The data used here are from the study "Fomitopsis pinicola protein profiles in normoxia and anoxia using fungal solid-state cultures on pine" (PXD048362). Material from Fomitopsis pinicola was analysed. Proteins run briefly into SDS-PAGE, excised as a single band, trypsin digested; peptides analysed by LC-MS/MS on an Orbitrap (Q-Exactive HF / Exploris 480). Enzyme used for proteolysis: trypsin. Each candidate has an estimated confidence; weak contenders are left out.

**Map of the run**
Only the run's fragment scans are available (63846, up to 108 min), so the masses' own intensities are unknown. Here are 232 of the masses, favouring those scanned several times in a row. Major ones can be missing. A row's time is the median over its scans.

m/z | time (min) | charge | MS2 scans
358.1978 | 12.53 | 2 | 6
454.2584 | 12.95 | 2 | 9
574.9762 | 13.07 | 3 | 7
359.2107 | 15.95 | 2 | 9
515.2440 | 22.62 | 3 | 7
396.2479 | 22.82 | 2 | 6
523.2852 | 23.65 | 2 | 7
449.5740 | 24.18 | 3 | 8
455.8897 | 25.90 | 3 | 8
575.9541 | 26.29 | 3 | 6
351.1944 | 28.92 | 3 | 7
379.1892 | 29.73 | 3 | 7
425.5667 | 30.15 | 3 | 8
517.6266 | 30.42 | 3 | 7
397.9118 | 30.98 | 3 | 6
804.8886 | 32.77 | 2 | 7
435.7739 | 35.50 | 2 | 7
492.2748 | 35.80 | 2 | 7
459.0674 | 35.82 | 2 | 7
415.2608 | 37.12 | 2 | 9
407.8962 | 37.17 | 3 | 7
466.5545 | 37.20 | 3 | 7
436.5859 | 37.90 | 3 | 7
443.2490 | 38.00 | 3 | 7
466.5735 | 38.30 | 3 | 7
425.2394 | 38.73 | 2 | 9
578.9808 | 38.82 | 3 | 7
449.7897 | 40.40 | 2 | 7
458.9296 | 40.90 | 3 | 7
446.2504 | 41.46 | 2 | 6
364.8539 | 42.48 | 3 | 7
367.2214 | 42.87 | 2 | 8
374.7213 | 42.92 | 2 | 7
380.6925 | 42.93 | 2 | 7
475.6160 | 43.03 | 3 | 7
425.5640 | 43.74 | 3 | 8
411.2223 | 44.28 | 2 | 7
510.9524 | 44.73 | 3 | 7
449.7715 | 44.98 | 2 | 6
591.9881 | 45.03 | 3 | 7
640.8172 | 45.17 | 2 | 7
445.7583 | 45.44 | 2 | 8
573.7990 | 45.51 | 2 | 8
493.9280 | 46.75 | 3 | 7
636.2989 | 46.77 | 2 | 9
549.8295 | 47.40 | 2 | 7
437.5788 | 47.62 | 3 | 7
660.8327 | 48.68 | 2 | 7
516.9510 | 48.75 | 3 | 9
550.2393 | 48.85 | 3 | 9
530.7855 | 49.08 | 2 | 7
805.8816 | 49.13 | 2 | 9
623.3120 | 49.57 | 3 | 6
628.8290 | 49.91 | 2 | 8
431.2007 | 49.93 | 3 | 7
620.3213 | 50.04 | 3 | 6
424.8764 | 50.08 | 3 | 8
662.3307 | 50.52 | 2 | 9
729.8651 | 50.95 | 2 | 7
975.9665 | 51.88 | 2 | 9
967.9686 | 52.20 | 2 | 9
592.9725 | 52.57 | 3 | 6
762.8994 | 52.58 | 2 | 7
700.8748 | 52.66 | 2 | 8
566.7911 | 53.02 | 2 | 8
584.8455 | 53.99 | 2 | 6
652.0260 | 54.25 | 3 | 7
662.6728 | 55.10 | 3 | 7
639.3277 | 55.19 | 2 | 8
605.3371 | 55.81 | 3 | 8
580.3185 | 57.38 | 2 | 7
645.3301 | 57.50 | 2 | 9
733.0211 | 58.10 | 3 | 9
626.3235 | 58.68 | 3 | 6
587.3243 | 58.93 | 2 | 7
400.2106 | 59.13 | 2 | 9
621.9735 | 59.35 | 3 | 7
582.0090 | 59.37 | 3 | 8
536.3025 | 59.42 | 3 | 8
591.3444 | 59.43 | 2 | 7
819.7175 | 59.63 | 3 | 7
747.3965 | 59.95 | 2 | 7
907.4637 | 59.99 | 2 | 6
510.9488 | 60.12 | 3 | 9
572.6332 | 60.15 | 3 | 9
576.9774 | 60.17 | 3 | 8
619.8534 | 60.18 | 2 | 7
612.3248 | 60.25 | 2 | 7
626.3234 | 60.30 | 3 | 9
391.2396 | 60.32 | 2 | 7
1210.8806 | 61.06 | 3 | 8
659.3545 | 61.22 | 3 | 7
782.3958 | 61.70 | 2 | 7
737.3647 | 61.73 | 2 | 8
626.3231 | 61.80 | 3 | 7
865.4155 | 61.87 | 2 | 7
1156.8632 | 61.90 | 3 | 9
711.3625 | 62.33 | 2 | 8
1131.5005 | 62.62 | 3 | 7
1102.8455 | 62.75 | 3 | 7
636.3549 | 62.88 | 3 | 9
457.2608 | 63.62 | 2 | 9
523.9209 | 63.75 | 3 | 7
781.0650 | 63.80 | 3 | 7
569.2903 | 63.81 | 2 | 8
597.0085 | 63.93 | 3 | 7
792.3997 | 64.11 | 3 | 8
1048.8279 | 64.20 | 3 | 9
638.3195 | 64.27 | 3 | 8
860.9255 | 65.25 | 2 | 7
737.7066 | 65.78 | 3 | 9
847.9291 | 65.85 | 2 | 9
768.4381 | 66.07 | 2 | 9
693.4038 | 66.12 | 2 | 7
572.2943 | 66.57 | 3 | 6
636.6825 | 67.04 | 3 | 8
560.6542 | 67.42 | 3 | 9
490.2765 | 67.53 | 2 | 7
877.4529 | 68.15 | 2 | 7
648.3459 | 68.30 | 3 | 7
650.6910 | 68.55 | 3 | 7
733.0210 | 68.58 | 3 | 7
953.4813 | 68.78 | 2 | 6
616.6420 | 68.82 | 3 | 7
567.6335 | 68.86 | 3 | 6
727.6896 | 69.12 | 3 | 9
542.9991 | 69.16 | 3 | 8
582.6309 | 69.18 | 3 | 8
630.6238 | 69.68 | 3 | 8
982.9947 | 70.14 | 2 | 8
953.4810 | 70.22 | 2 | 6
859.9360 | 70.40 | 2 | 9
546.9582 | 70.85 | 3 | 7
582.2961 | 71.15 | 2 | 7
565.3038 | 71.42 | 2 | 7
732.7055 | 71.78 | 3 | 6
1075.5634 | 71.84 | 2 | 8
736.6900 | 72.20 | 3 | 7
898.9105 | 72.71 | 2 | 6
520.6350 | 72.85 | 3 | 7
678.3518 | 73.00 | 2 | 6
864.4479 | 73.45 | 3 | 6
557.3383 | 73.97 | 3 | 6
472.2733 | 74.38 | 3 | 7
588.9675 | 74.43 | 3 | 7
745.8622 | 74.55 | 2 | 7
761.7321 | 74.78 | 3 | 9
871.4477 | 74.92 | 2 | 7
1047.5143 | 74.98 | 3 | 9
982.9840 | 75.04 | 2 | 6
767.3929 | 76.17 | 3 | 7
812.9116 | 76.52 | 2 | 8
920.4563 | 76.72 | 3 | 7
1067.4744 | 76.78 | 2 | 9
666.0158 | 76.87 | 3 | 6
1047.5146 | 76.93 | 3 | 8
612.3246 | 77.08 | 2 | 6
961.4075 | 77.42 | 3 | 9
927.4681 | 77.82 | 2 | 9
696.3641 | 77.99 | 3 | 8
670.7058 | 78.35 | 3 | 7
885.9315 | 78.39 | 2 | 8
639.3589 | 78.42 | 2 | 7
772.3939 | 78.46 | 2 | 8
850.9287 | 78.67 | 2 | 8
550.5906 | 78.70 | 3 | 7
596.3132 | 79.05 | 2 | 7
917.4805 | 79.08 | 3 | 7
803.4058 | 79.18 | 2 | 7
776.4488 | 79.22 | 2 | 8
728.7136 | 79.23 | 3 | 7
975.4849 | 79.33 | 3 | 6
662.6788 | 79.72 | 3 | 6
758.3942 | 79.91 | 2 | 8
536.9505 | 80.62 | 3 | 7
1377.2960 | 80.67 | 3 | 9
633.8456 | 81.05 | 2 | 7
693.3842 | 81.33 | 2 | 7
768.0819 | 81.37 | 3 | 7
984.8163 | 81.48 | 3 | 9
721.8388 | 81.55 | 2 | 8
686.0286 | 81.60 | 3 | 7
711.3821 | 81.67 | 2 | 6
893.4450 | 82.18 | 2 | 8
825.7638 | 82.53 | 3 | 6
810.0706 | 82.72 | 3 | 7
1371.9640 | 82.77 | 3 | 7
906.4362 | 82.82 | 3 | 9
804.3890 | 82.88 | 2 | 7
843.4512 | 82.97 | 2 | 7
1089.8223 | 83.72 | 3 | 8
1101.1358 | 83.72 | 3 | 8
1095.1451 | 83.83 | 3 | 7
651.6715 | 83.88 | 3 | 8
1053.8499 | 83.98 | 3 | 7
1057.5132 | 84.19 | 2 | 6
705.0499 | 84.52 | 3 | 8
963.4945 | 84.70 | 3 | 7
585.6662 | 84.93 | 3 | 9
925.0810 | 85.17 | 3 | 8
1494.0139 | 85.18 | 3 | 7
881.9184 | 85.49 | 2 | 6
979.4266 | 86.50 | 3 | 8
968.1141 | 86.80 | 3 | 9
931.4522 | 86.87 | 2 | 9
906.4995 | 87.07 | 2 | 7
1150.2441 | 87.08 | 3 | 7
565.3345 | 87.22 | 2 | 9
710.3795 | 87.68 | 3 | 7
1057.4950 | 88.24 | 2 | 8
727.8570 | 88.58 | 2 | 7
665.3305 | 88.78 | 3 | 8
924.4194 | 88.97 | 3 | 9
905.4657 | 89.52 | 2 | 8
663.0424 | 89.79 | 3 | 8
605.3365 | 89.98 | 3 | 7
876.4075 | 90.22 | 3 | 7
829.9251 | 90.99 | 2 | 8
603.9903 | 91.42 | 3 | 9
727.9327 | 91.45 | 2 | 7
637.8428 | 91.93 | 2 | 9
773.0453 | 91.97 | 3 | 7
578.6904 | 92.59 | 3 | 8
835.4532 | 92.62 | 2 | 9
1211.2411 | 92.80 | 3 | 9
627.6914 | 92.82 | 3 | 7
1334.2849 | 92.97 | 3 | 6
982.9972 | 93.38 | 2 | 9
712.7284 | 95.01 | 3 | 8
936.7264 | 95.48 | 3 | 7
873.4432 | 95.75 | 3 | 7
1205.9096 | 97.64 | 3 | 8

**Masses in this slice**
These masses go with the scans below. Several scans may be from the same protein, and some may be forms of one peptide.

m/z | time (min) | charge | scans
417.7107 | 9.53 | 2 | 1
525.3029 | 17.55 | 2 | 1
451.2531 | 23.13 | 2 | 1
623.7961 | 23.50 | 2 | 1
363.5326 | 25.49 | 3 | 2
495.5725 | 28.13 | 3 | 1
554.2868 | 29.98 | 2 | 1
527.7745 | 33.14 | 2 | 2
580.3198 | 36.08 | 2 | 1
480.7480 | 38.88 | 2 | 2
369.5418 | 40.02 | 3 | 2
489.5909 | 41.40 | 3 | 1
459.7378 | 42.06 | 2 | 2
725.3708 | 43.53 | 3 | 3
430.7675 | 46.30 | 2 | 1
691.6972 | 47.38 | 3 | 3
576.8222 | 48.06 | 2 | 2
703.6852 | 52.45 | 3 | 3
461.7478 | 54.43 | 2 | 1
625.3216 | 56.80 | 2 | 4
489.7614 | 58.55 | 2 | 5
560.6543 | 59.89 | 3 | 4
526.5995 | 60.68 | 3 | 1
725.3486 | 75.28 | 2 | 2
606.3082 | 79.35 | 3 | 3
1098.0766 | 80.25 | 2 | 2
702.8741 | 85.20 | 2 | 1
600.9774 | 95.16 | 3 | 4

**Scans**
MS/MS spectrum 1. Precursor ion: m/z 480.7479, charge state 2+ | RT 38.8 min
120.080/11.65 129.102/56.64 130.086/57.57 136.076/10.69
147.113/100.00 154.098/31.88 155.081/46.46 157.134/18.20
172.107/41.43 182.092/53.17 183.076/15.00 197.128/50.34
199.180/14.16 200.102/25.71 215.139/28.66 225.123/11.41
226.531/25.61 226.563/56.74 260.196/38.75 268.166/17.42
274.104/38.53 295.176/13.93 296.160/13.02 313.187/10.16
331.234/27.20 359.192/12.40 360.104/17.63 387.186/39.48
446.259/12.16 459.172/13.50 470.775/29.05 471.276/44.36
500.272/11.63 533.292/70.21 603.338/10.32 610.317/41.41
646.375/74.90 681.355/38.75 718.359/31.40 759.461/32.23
Candidate: ELDDEVLK
Certainty: secure, 98%
Protein: Large ribosomal subunit protein uL18 C-terminal eukaryotes domain-containing protein (FOMPIDRAFT_1022326, S8EHU1, Fomitopsis schrenkii)
Fragment ions: y1-H2O 129.102, y1-NH3 130.086, y1 147.113, a2 215.139, b2-H2O 225.123, y2 260.196, internal DDE 360.104, internal DDEV 459.172, y4-NH3 471.276, y5 603.338, y6 718.359
Apparently also in the isolation window: QAILSDAIK (2+, m/z 479.78): b2 200.102, b3 313.187, y3 331.234, y4 446.259, y5 533.292, y6 646.375, y7 759.461

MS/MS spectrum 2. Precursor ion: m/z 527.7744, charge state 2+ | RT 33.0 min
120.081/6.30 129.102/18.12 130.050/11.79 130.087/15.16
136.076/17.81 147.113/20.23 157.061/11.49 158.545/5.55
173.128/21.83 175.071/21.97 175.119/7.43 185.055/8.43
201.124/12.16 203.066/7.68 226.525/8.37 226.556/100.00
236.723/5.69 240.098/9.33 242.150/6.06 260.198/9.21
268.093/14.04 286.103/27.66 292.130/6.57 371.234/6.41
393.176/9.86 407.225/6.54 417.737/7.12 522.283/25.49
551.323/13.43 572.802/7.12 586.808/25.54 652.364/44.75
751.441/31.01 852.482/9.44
Candidate: DSTVTYQLK
Certainty: probable, 95%
Protein: Peptidase M24 domain-containing protein (FOMPIDRAFT_1023315, S8FTC9, Fomitopsis schrenkii)
Fragment ions: y1-H2O 129.102, y1-NH3 130.087, imm. Y 136.076, y1 147.113, internal TV-CO 173.128, a2 175.071, b2-H2O 185.055, internal TV 201.124, b2 203.066, internal QL 242.150, y2 260.198, b3-H2O 286.103, internal YQ 292.130, y3-NH3 371.234, internal TYQ 393.176, y7-H2O++ 417.737, y4 551.323, y5 652.364, y6 751.441, y7 852.482

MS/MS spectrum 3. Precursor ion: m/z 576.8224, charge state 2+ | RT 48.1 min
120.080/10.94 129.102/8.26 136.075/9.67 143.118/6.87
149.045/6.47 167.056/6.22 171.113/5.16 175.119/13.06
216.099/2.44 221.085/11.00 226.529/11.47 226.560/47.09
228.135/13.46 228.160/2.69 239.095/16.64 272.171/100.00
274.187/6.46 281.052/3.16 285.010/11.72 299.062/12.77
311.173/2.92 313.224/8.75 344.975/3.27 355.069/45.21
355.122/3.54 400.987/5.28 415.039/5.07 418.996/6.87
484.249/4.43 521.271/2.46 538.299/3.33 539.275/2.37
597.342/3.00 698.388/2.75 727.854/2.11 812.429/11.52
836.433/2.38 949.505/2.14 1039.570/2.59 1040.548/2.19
Candidate: LGGINTIPDPR
Certainty: secure, 99%
Protein: Argonaute-like protein (FOMPIDRAFT_1058570, S8FRA0, Fomitopsis schrenkii)
Fragment ions: a2 143.118, b2 171.113, y1 175.119, b3 228.135, y2 272.171, y4 484.249, b6-H2O 538.299, b6-NH3 539.275, y5 597.342, y6 698.388, y7 812.429, y10 1039.570

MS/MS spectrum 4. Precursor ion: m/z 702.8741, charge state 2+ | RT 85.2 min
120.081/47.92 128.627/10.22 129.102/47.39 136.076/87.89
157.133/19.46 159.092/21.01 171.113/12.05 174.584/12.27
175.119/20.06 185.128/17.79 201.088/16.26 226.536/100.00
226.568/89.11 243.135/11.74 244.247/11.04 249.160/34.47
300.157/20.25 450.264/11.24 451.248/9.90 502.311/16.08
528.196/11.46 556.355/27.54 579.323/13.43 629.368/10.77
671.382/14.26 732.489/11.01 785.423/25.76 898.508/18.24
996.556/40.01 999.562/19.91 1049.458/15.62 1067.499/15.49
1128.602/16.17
Candidate: no reliable match

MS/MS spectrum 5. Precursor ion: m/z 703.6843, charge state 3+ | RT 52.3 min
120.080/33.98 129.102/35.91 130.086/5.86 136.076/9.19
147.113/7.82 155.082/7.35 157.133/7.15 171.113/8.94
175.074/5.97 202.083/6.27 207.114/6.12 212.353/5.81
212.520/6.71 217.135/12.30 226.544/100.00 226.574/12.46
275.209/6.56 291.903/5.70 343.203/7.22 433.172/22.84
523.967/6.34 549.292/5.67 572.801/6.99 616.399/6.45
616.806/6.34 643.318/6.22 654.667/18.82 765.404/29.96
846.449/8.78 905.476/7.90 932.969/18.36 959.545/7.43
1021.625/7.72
Candidate: FPGYDPESKELDDEVLKK
Certainty: probable, 90%
Protein: Large ribosomal subunit protein uL18 C-terminal eukaryotes domain-containing protein (FOMPIDRAFT_1022326, S8EHU1, Fomitopsis schrenkii)
Fragment ions: imm. F 120.080, y1-H2O 129.102, y1-NH3 130.086, imm. Y 136.076, y1 147.113, a2 217.135, y2 275.209, internal PGYD 433.172, y5 616.399, y17+++ 654.667, y13++ 765.404, y7 846.449, y16++ 932.969, y8 959.545

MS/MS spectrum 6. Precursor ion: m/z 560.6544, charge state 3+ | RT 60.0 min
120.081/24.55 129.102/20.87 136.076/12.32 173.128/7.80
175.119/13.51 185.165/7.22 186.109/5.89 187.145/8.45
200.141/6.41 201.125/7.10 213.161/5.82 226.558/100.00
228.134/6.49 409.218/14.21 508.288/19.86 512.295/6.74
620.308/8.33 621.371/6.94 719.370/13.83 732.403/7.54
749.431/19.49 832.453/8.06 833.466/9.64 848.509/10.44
Candidate: FTNKEVIVQIVYAR
Certainty: secure, 99%
Protein: Large ribosomal subunit protein uL18 C-terminal eukaryotes domain-containing protein (FOMPIDRAFT_1022326, S8EHU1, Fomitopsis schrenkii)
Fragment ions: imm. F 120.081, imm. Y 136.076, y1 175.119, internal VI-CO 185.165, internal VQ-CO 200.141, internal VI 213.161, internal VQ 228.134, y3 409.218, y4 508.288, b5 620.308, y5 621.371, b6 719.370, y6-NH3 732.403, y6 749.431, b7 832.453, y7 848.509

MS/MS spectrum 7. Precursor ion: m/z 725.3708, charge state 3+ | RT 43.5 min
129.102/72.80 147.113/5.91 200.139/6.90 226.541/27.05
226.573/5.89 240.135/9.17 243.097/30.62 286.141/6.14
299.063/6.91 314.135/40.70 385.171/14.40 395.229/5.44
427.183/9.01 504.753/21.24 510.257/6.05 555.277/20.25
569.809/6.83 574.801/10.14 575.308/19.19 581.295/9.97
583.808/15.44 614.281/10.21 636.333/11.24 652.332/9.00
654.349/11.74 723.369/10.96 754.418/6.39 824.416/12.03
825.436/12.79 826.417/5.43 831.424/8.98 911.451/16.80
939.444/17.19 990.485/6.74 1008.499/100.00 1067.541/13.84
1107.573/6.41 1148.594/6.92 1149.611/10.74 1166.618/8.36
Candidate: [Acetyl]-AEAAKPAEEKVPSTAAADFTK
Certainty: secure, 99%
Protein: Peptidase M24 domain-containing protein (FOMPIDRAFT_1023315, S8FTC9, Fomitopsis schrenkii)
Fragment ions: y1-H2O 129.102, y1 147.113, internal AK 200.139, b2 243.097, a3 286.141, b3 314.135, b4 385.171, y3 395.229, internal PAEE 427.183, y10++ 504.753, y4 510.257, internal PAEEK 555.277, b11-H2O++ 574.801, y5 581.295, b11++ 583.808, y6 652.332, internal PAEEKV 654.349, y7 723.369, y8 824.416, y16++ 831.424, y9 911.451, b9 939.444, y10-H2O 990.485, y10 1008.499, b10 1067.541, y11 1107.573, b11-H2O 1148.594, b11 1166.618

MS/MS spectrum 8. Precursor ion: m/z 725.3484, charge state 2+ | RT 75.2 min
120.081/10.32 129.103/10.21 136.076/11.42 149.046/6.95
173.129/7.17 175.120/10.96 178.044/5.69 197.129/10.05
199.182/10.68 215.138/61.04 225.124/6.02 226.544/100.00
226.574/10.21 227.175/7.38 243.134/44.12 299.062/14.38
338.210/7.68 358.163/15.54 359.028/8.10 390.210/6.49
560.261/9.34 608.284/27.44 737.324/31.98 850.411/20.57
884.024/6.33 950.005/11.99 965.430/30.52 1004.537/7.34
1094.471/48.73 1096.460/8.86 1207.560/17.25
Candidate: ELIEDLESMSQR
Certainty: secure, 99%
Protein: Argonaute-like protein (FOMPIDRAFT_1058570, S8FRA0, Fomitopsis schrenkii)
Fragment ions: y1 175.120, internal LI-CO 199.182, a2 215.138, b2-H2O 225.124, internal LI 227.175, b2 243.134, b3-H2O 338.210, internal IED 358.163, y3 390.210, y5 608.284, y6 737.324, y7 850.411, y8 965.430, y9 1094.471, y10 1207.560

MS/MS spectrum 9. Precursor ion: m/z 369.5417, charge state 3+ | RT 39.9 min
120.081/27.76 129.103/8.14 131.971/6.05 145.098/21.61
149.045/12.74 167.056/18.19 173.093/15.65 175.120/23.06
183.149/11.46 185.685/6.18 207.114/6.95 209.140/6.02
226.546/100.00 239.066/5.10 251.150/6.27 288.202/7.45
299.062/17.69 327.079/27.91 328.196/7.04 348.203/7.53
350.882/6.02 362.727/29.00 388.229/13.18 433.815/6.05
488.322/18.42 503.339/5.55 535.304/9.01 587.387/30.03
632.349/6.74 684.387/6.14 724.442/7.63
Candidate: KAGAFPFNVR
Certainty: secure, 99%
Protein: Peptidase M24 domain-containing protein (FOMPIDRAFT_1023315, S8FTC9, Fomitopsis schrenkii)
Fragment ions: b3-H2O++ 120.081, y1 175.120, b4 328.196, y3 388.229, y4 535.304, y5 632.349

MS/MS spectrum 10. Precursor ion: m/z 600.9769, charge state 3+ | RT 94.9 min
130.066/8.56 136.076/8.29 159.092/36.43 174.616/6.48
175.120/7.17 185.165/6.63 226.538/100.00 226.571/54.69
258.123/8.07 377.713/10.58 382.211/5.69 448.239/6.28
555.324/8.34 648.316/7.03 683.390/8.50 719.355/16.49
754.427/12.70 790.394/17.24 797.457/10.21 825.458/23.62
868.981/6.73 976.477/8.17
Candidate: RADVLQAAWAAAEAAMR
Certainty: secure, 99%
Protein: Peptidase M24 domain-containing protein (FOMPIDRAFT_1023315, S8FTC9, Fomitopsis schrenkii)
Fragment ions: imm. W 159.092, y1 175.120, internal AW 258.123, b7++ 377.713, y4 448.239, b5 555.324, y6 648.316, b6 683.390, y7 719.355, b7 754.427, y8 790.394, b8 825.458, y9 976.477

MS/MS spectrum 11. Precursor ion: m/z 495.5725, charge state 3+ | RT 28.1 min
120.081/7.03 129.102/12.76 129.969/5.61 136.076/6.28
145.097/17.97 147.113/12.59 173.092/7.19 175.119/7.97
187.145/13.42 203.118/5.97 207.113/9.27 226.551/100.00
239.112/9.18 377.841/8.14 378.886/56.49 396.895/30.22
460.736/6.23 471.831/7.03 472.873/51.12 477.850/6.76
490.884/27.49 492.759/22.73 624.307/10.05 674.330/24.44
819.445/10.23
Candidate: HTFDSRPDAWPR
Certainty: probable, 90%
Protein: Dolichyl-phosphate-mannose--protein mannosyltransferase (FOMPIDRAFT_50495, S8DNP7, Fomitopsis schrenkii)
Fragment ions: imm. F 120.081, y1 175.119, b2 239.112, y8++ 492.759, y11++ 674.330

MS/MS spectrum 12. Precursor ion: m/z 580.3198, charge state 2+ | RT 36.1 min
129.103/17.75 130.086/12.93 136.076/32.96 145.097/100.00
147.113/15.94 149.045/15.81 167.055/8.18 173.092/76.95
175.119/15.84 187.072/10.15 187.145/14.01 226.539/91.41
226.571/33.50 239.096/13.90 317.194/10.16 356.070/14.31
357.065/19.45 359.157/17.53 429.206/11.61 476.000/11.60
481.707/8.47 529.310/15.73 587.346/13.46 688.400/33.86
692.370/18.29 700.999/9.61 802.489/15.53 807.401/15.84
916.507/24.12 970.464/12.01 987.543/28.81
Candidate: TAADITNNVIK
Certainty: secure, 99%
Protein: Peptidase M24 domain-containing protein (FOMPIDRAFT_1023315, S8FTC9, Fomitopsis schrenkii)
Fragment ions: y1-H2O 129.103, y1-NH3 130.086, a2 145.097, y1 147.113, b2 173.092, internal AD 187.072, b4 359.157, internal TNNV 429.206, y5 587.346, y6 688.400, y8 916.507, y9 987.543

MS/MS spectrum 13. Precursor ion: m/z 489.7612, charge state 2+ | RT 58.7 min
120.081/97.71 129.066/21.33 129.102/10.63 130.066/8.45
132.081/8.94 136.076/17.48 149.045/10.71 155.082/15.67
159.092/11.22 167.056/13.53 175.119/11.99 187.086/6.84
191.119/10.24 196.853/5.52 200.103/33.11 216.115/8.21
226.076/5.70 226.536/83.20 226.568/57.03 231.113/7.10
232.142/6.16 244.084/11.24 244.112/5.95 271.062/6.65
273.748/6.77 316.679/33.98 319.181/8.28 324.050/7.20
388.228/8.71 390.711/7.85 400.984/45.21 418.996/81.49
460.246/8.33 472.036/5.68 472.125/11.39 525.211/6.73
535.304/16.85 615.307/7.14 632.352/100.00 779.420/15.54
Relative to scan 9, the neutral mass is about 128.10 Da lighter. Shared peaks include scan 9's y1, y3 and y5. Shifted by that mass: scan 9's b4 to 200.103 (b3 here).
Candidate: AGAFPFNVR
Certainty: secure, 99%
Protein: Peptidase M24 domain-containing protein (FOMPIDRAFT_1023315, S8FTC9, Fomitopsis schrenkii)
Fragment ions: imm. F 120.081, b2 129.066, y1 175.119, b3 200.103, y5++ 316.679, y3 388.228, y5 632.352, y6 779.420

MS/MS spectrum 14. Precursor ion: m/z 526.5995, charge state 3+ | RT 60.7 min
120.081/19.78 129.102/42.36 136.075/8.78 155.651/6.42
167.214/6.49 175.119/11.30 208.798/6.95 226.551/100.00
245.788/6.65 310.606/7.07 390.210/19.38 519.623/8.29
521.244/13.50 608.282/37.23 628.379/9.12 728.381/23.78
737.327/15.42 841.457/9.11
Compared with scan 8, this peptide measures about 128.09 Da heavier. The peaks in common include scan 8's y1, y3, y5 and y6.
Candidate: KELIEDLESMSQR
Certainty: secure, 99%
Protein: Argonaute-like protein (FOMPIDRAFT_1058570, S8FRA0, Fomitopsis schrenkii)
Fragment ions: y1 175.119, y3 390.210, y4 521.244, y5 608.282, b6 728.381, y6 737.327, b7 841.457

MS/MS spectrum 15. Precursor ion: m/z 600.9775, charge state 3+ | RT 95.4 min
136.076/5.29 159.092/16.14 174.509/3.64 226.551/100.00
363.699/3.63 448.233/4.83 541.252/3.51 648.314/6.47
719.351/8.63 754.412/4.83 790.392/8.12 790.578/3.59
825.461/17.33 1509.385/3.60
The same precursor as scan 10. Recurring here: that scan's b7, b8, y4, y6, y7 and y8.
Candidate: RADVLQAAWAAAEAAMR
Certainty: probable, 90%
Protein: Peptidase M24 domain-containing protein (FOMPIDRAFT_1023315, S8FTC9, Fomitopsis schrenkii)
Fragment ions: imm. W 159.092, y4 448.233, y6 648.314, y7 719.351, b7 754.412, y8 790.392, b8 825.461

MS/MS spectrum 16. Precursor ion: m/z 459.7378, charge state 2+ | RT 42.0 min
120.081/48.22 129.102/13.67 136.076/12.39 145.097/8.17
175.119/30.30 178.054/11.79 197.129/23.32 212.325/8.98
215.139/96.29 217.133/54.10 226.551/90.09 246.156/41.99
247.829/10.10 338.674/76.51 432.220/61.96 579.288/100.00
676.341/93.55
Candidate: ELPFGEAR
Certainty: secure, 99%
Protein: Argonaute-like protein (FOMPIDRAFT_1058570, S8FRA0, Fomitopsis schrenkii)
Fragment ions: imm. F 120.081, y1 175.119, a2 215.139, y2 246.156, y6++ 338.674, y4 432.220, y5 579.288, y6 676.341

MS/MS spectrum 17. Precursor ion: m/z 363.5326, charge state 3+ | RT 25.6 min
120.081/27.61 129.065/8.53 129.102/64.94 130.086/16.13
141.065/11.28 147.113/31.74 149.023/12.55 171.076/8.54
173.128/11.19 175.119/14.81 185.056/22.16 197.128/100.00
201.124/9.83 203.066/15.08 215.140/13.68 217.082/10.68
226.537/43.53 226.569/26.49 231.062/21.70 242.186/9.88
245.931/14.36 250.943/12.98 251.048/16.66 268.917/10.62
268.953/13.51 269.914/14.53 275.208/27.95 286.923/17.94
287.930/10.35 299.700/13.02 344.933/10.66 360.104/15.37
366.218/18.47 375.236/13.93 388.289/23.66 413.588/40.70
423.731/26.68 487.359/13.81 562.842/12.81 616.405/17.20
Compared with scan 5, the neutral mass is about 1020.46 Da lighter. Shared peaks include that scan's y1, y2 and y5.
Candidate: ELDDEVLKK
Certainty: secure, 99%
Protein: Large ribosomal subunit protein uL18 C-terminal eukaryotes domain-containing protein (FOMPIDRAFT_1022326, S8EHU1, Fomitopsis schrenkii)
Fragment ions: y1-H2O 129.102, y1-NH3 130.086, y1 147.113, a2 215.140, y2 275.208, y5-H2O++ 299.700, internal DDE 360.104, y6++ 366.218, y3 388.289, y7++ 423.731, y4 487.359, y5 616.405

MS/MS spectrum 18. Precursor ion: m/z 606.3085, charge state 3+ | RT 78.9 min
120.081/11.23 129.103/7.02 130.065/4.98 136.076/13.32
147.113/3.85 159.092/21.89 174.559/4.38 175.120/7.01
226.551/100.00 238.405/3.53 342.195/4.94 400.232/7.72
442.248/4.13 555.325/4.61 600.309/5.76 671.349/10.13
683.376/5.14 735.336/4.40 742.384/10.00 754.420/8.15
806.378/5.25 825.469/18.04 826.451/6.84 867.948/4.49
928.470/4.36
Against scan 15, this peptide measures about 15.99 Da heavier. Shared peaks include scan 15's b7 and b8. Moved by the same mass: that scan's y7 to 735.336, y8 to 806.378.
Candidate: RADVLQAAWAAAEAAM[Oxidation]R
Certainty: secure, 99%
Protein: Peptidase M24 domain-containing protein (FOMPIDRAFT_1023315, S8FTC9, Fomitopsis schrenkii)
Fragment ions: imm. W 159.092, y1 175.120, b6++ 342.195, y4-CH4SO 400.232, b4 442.248, b5 555.325, p-H2O+++ 600.309, y7-CH4SO 671.349, b6 683.376, y7 735.336, y8-CH4SO 742.384, b7 754.420, y8 806.378, b8 825.469

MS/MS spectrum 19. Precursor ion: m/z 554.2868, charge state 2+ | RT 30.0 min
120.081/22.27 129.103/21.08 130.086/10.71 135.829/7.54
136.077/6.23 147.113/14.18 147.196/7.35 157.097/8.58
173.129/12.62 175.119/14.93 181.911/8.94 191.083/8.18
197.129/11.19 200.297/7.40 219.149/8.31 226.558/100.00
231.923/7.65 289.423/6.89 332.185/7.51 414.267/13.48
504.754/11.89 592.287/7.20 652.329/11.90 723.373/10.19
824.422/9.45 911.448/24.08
Relative to scan 7, the neutral mass is about 1066.53 Da lighter. Shared peaks include scan 7's y1, y6, y7, y8, y9 and y10++.
Candidate: VPSTAAADFTK
Certainty: secure, 99%
Protein: Peptidase M24 domain-containing protein (FOMPIDRAFT_1023315, S8FTC9, Fomitopsis schrenkii)
Fragment ions: imm. F 120.081, y1-H2O 129.103, y1-NH3 130.086, y1 147.113, b2 197.129, y10++ 504.754, y6 652.329, y7 723.373, y8 824.422, y9 911.448

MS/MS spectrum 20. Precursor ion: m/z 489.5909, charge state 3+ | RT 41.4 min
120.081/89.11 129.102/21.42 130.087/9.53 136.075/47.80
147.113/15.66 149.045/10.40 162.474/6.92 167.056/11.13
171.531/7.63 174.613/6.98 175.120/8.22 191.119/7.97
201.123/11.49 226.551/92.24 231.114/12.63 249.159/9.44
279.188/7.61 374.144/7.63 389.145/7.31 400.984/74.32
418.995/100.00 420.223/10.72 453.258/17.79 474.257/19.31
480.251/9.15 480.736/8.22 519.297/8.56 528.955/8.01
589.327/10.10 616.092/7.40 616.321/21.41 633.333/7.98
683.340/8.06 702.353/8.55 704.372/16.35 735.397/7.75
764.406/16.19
Candidate: ARPQYFANVC[Carbamidomethyl]LK
Certainty: secure, 99%
Protein: Argonaute-like protein (FOMPIDRAFT_1058570, S8FRA0, Fomitopsis schrenkii)
Fragment ions: imm. F 120.081, y1-H2O 129.102, y1-NH3 130.087, imm. Y 136.075, y1 147.113, y3 420.223, b4 453.258, y4 519.297, b5 616.321, y5 633.333, y6 704.372

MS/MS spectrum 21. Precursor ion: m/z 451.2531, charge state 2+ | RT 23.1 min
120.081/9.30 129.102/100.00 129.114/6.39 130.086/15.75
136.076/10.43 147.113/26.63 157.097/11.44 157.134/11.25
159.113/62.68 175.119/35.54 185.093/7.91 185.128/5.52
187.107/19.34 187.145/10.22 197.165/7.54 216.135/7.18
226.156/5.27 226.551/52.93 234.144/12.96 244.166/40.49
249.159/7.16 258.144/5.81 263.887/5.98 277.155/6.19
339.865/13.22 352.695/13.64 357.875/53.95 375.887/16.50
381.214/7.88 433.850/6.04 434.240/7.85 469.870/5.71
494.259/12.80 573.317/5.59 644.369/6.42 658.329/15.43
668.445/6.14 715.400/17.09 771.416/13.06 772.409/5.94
Candidate: SVAALTDPK
Certainty: secure, 99%
Protein: Argonaute-like protein (FOMPIDRAFT_1058570, S8FRA0, Fomitopsis schrenkii)
Fragment ions: y1-H2O 129.102, y1-NH3 130.086, y1 147.113, a2 159.113, b2 187.107, y2-H2O 226.156, y2 244.166, b3 258.144, y5 573.317, y6 644.369, b7 658.329, y7 715.400

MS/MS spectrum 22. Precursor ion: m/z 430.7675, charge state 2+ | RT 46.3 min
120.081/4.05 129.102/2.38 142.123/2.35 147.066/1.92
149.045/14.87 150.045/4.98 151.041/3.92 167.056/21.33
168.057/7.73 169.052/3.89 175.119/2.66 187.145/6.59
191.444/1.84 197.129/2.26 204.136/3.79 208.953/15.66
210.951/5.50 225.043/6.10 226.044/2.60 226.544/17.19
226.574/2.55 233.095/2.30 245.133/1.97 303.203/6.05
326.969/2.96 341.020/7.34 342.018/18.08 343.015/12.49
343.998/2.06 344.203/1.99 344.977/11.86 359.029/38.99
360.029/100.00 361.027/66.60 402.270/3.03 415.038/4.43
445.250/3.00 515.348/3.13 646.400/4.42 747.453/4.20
Candidate: ITMIVVGK
Certainty: probable, 90%
Protein: Argonaute-like protein (FOMPIDRAFT_1058570, S8FRA0, Fomitopsis schrenkii)
Fragment ions: y1-H2O 129.102, a2 187.145, b2-H2O 197.129, y2 204.136, y3 303.203, y4 402.270, y5 515.348, y6 646.400, y7 747.453

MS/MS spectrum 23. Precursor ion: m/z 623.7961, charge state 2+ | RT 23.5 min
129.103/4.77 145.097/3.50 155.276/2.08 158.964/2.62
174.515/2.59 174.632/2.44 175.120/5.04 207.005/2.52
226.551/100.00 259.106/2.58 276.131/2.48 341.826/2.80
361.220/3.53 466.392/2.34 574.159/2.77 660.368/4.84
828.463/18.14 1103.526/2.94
Candidate: SGNC[Carbamidomethyl]PAGTIVDR
Certainty: probable, 90%
Protein: Argonaute-like protein (FOMPIDRAFT_1058570, S8FRA0, Fomitopsis schrenkii)
Fragment ions: y1 175.120, b3 259.106, y6 660.368, y8 828.463

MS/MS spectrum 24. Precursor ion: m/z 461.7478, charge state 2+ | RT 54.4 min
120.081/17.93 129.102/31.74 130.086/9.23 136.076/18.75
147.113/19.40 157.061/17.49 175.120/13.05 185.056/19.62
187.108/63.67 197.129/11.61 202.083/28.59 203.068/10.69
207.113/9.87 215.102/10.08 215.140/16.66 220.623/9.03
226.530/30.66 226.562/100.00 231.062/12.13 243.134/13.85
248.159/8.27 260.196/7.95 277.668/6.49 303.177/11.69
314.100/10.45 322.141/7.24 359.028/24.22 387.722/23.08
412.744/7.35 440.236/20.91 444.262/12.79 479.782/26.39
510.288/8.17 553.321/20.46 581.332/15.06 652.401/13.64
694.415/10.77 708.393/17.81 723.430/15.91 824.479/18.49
Candidate: DVLEFATK
Certainty: probable, 85%
Protein: Argonaute-like protein (FOMPIDRAFT_1058570, S8FRA0, Fomitopsis schrenkii)
Fragment ions: imm. F 120.081, y1-H2O 129.102, y1-NH3 130.086, y1 147.113, a2 187.108, b2 215.102, y2 248.159, y6 708.393
Apparently also in the isolation window: SNEILTAVIHGAR (3+, m/z 460.92): y1 175.120, b2 202.083, y3 303.177, y4 440.236, y5 553.321, y7 723.430, y8 824.479

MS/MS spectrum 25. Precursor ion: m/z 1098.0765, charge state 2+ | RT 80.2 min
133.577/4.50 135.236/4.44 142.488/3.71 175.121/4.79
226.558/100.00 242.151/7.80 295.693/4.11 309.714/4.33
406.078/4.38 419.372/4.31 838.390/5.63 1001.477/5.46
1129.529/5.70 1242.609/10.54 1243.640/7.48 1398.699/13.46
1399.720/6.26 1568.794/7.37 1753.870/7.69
Candidate: LQSIANGLGVLQYGQSEYVR
Certainty: probable, 90%
Protein: Argonaute-like protein (FOMPIDRAFT_1058570, S8FRA0, Fomitopsis schrenkii)
Fragment ions: y1 175.121, b2 242.151, y7 838.390, y8 1001.477, y9 1129.529, y10 1242.609, y12 1398.699, y14 1568.794, y16 1753.870

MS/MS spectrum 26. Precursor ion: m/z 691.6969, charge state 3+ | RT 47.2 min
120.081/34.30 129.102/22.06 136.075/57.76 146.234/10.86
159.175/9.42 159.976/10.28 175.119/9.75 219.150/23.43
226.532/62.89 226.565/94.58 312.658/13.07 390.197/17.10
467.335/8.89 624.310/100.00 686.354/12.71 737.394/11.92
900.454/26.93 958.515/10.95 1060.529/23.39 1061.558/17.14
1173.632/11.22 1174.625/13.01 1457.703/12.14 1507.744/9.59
Candidate: VFGALKGASDGGIYIPHNEK
Certainty: probable, 90%
Protein: Large ribosomal subunit protein uL18 C-terminal eukaryotes domain-containing protein (FOMPIDRAFT_1022326, S8EHU1, Fomitopsis schrenkii)
Fragment ions: imm. F 120.081, y1-H2O 129.102, imm. Y 136.075, a2 219.150, y5++ 312.658, y3 390.197, y5 624.310, y6 737.394, y7 900.454, b12 1060.529, b13 1173.632, b13 M+1 1174.625, y14 1457.703

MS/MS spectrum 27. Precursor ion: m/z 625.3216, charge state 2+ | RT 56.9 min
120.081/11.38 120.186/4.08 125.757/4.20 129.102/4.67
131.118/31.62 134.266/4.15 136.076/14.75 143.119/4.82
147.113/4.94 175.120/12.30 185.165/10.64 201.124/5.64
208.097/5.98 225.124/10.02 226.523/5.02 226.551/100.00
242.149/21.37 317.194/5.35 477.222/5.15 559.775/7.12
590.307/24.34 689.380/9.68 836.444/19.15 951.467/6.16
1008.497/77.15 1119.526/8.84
Candidate: LQGDFVLC[Carbamidomethyl]AAR
Certainty: secure, 99%
Protein: Large ribosomal subunit protein uL18 C-terminal eukaryotes domain-containing protein (FOMPIDRAFT_1022326, S8EHU1, Fomitopsis schrenkii)
Fragment ions: imm. F 120.081, y1 175.120, b2-NH3 225.124, b2 242.149, y3 317.194, y4 477.222, y10-H2O++ 559.775, y5 590.307, y6 689.380, y7 836.444, y8 951.467, y9 1008.497, y10-NH3 1119.526

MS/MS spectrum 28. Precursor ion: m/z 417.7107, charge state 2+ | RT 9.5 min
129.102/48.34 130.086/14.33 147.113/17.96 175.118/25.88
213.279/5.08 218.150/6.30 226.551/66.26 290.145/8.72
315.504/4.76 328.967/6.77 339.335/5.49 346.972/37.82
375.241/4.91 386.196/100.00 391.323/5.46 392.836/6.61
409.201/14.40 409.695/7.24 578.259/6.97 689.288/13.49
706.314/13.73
Candidate: KQC[Carbamidomethyl]EAAK
Certainty: secure, 98%
Protein: Dolichyl-phosphate-mannose--protein mannosyltransferase (FOMPIDRAFT_50495, S8DNP7, Fomitopsis schrenkii)
Fragment ions: y1-H2O 129.102, y1-NH3 130.086, y1 147.113, y2 218.150, p-NH3++ 409.201, y5 578.259, y6-NH3 689.288, y6 706.314

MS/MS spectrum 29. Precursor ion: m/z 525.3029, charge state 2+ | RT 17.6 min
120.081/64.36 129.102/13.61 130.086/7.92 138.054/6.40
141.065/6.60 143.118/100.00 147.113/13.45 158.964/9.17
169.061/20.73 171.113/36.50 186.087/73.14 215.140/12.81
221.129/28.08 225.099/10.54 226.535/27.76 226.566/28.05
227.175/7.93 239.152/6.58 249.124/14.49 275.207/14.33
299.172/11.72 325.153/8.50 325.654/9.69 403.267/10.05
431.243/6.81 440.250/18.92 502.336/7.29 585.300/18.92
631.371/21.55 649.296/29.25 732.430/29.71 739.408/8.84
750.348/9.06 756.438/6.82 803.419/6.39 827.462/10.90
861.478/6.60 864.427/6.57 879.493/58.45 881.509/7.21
Candidate: AVFTEVQKK
Certainty: secure, 99%
Protein: Peptidase M24 domain-containing protein (FOMPIDRAFT_1023315, S8FTC9, Fomitopsis schrenkii)
Fragment ions: imm. F 120.081, y1-H2O 129.102, y1-NH3 130.086, a2 143.118, y1 147.113, b2 171.113, internal FT-CO 221.129, internal FT 249.124, y2 275.207, y3 403.267, y7-H2O++ 431.243, y7++ 440.250, y4 502.336, y6 732.430, y7-H2O 861.478, y7 879.493

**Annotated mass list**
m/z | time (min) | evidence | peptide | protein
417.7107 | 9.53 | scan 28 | KQC[Carbamidomethyl]EAAK | Dolichyl-phosphate-mannose--protein mannosyltransferase (S8DNP7)
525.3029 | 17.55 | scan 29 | AVFTEVQKK | Peptidase M24 domain-containing protein (S8FTC9)
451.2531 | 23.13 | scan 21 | SVAALTDPK | Argonaute-like protein (S8FRA0)
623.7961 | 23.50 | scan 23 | SGNC[Carbamidomethyl]PAGTIVDR | Argonaute-like protein (S8FRA0)
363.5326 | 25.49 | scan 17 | ELDDEVLKK | Large ribosomal subunit protein uL18 C-terminal eukaryotes domain-containing protein (S8EHU1)
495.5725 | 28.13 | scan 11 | HTFDSRPDAWPR | Dolichyl-phosphate-mannose--protein mannosyltransferase (S8DNP7)
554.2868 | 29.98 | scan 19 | VPSTAAADFTK | Peptidase M24 domain-containing protein (S8FTC9)
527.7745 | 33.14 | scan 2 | DSTVTYQLK | Peptidase M24 domain-containing protein (S8FTC9)
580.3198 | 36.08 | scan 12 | TAADITNNVIK | Peptidase M24 domain-containing protein (S8FTC9)
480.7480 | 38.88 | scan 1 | ELDDEVLK | Large ribosomal subunit protein uL18 C-terminal eukaryotes domain-containing protein (S8EHU1)
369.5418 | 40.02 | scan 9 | KAGAFPFNVR | Peptidase M24 domain-containing protein (S8FTC9)
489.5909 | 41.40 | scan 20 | ARPQYFANVC[Carbamidomethyl]LK | Argonaute-like protein (S8FRA0)
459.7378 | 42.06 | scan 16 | ELPFGEAR | Argonaute-like protein (S8FRA0)
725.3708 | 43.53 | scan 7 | [Acetyl]-AEAAKPAEEKVPSTAAADFTK | Peptidase M24 domain-containing protein (S8FTC9)
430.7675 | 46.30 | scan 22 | ITMIVVGK | Argonaute-like protein (S8FRA0)
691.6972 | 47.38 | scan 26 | VFGALKGASDGGIYIPHNEK | Large ribosomal subunit protein uL18 C-terminal eukaryotes domain-containing protein (S8EHU1)
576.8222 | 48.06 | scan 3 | LGGINTIPDPR | Argonaute-like protein (S8FRA0)
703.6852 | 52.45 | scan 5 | FPGYDPESKELDDEVLKK | Large ribosomal subunit protein uL18 C-terminal eukaryotes domain-containing protein (S8EHU1)
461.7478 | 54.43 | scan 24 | DVLEFATK | Argonaute-like protein (S8FRA0)
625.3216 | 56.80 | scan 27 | LQGDFVLC[Carbamidomethyl]AAR | Large ribosomal subunit protein uL18 C-terminal eukaryotes domain-containing protein (S8EHU1)
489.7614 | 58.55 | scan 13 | AGAFPFNVR | Peptidase M24 domain-containing protein (S8FTC9)
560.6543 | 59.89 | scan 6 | FTNKEVIVQIVYAR | Large ribosomal subunit protein uL18 C-terminal eukaryotes domain-containing protein (S8EHU1)
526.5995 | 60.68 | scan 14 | KELIEDLESMSQR | Argonaute-like protein (S8FRA0)
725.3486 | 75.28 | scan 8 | ELIEDLESMSQR | Argonaute-like protein (S8FRA0)
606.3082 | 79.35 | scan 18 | RADVLQAAWAAAEAAM[Oxidation]R | Peptidase M24 domain-containing protein (S8FTC9)
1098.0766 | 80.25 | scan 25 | LQSIANGLGVLQYGQSEYVR | Argonaute-like protein (S8FRA0)
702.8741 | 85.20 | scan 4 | not assigned | -
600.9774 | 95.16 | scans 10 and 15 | RADVLQAAWAAAEAAMR | Peptidase M24 domain-containing protein (S8FTC9)

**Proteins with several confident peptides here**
- Scans 1, 5, 6, 17, 26 and 27: 6 peptides of Large ribosomal subunit protein uL18 C-terminal eukaryotes domain-containing protein (FOMPIDRAFT_1022326, S8EHU1, Fomitopsis schrenkii). These scans cover residues 55-79, 161-180 and 182-199 of its 300 residues.
- Scans 2, 7, 9, 10, 12, 13, 15, 18, 19 and 29: 8 peptides of Peptidase M24 domain-containing protein (FOMPIDRAFT_1023315, S8FTC9, Fomitopsis schrenkii). These scans cover residues 2-22, 25-35, 146-162, 258-266 and 272-289 of its 393 residues.
- Scans 3, 8, 14, 16, 20, 21, 22, 23, 24 and 25: 10 peptides of Argonaute-like protein (FOMPIDRAFT_1058570, S8FRA0, Fomitopsis schrenkii). These scans cover residues 137-144, 399-406, 412-431, 601-612, 617-636, 684-696, 755-762 and 777-788 of its 913 residues.
- Scans 11 and 28: 2 peptides of Dolichyl-phosphate-mannose--protein mannosyltransferase (FOMPIDRAFT_50495, S8DNP7, Fomitopsis schrenkii). These scans cover residues 575-586 and 733-739 of its 770 residues.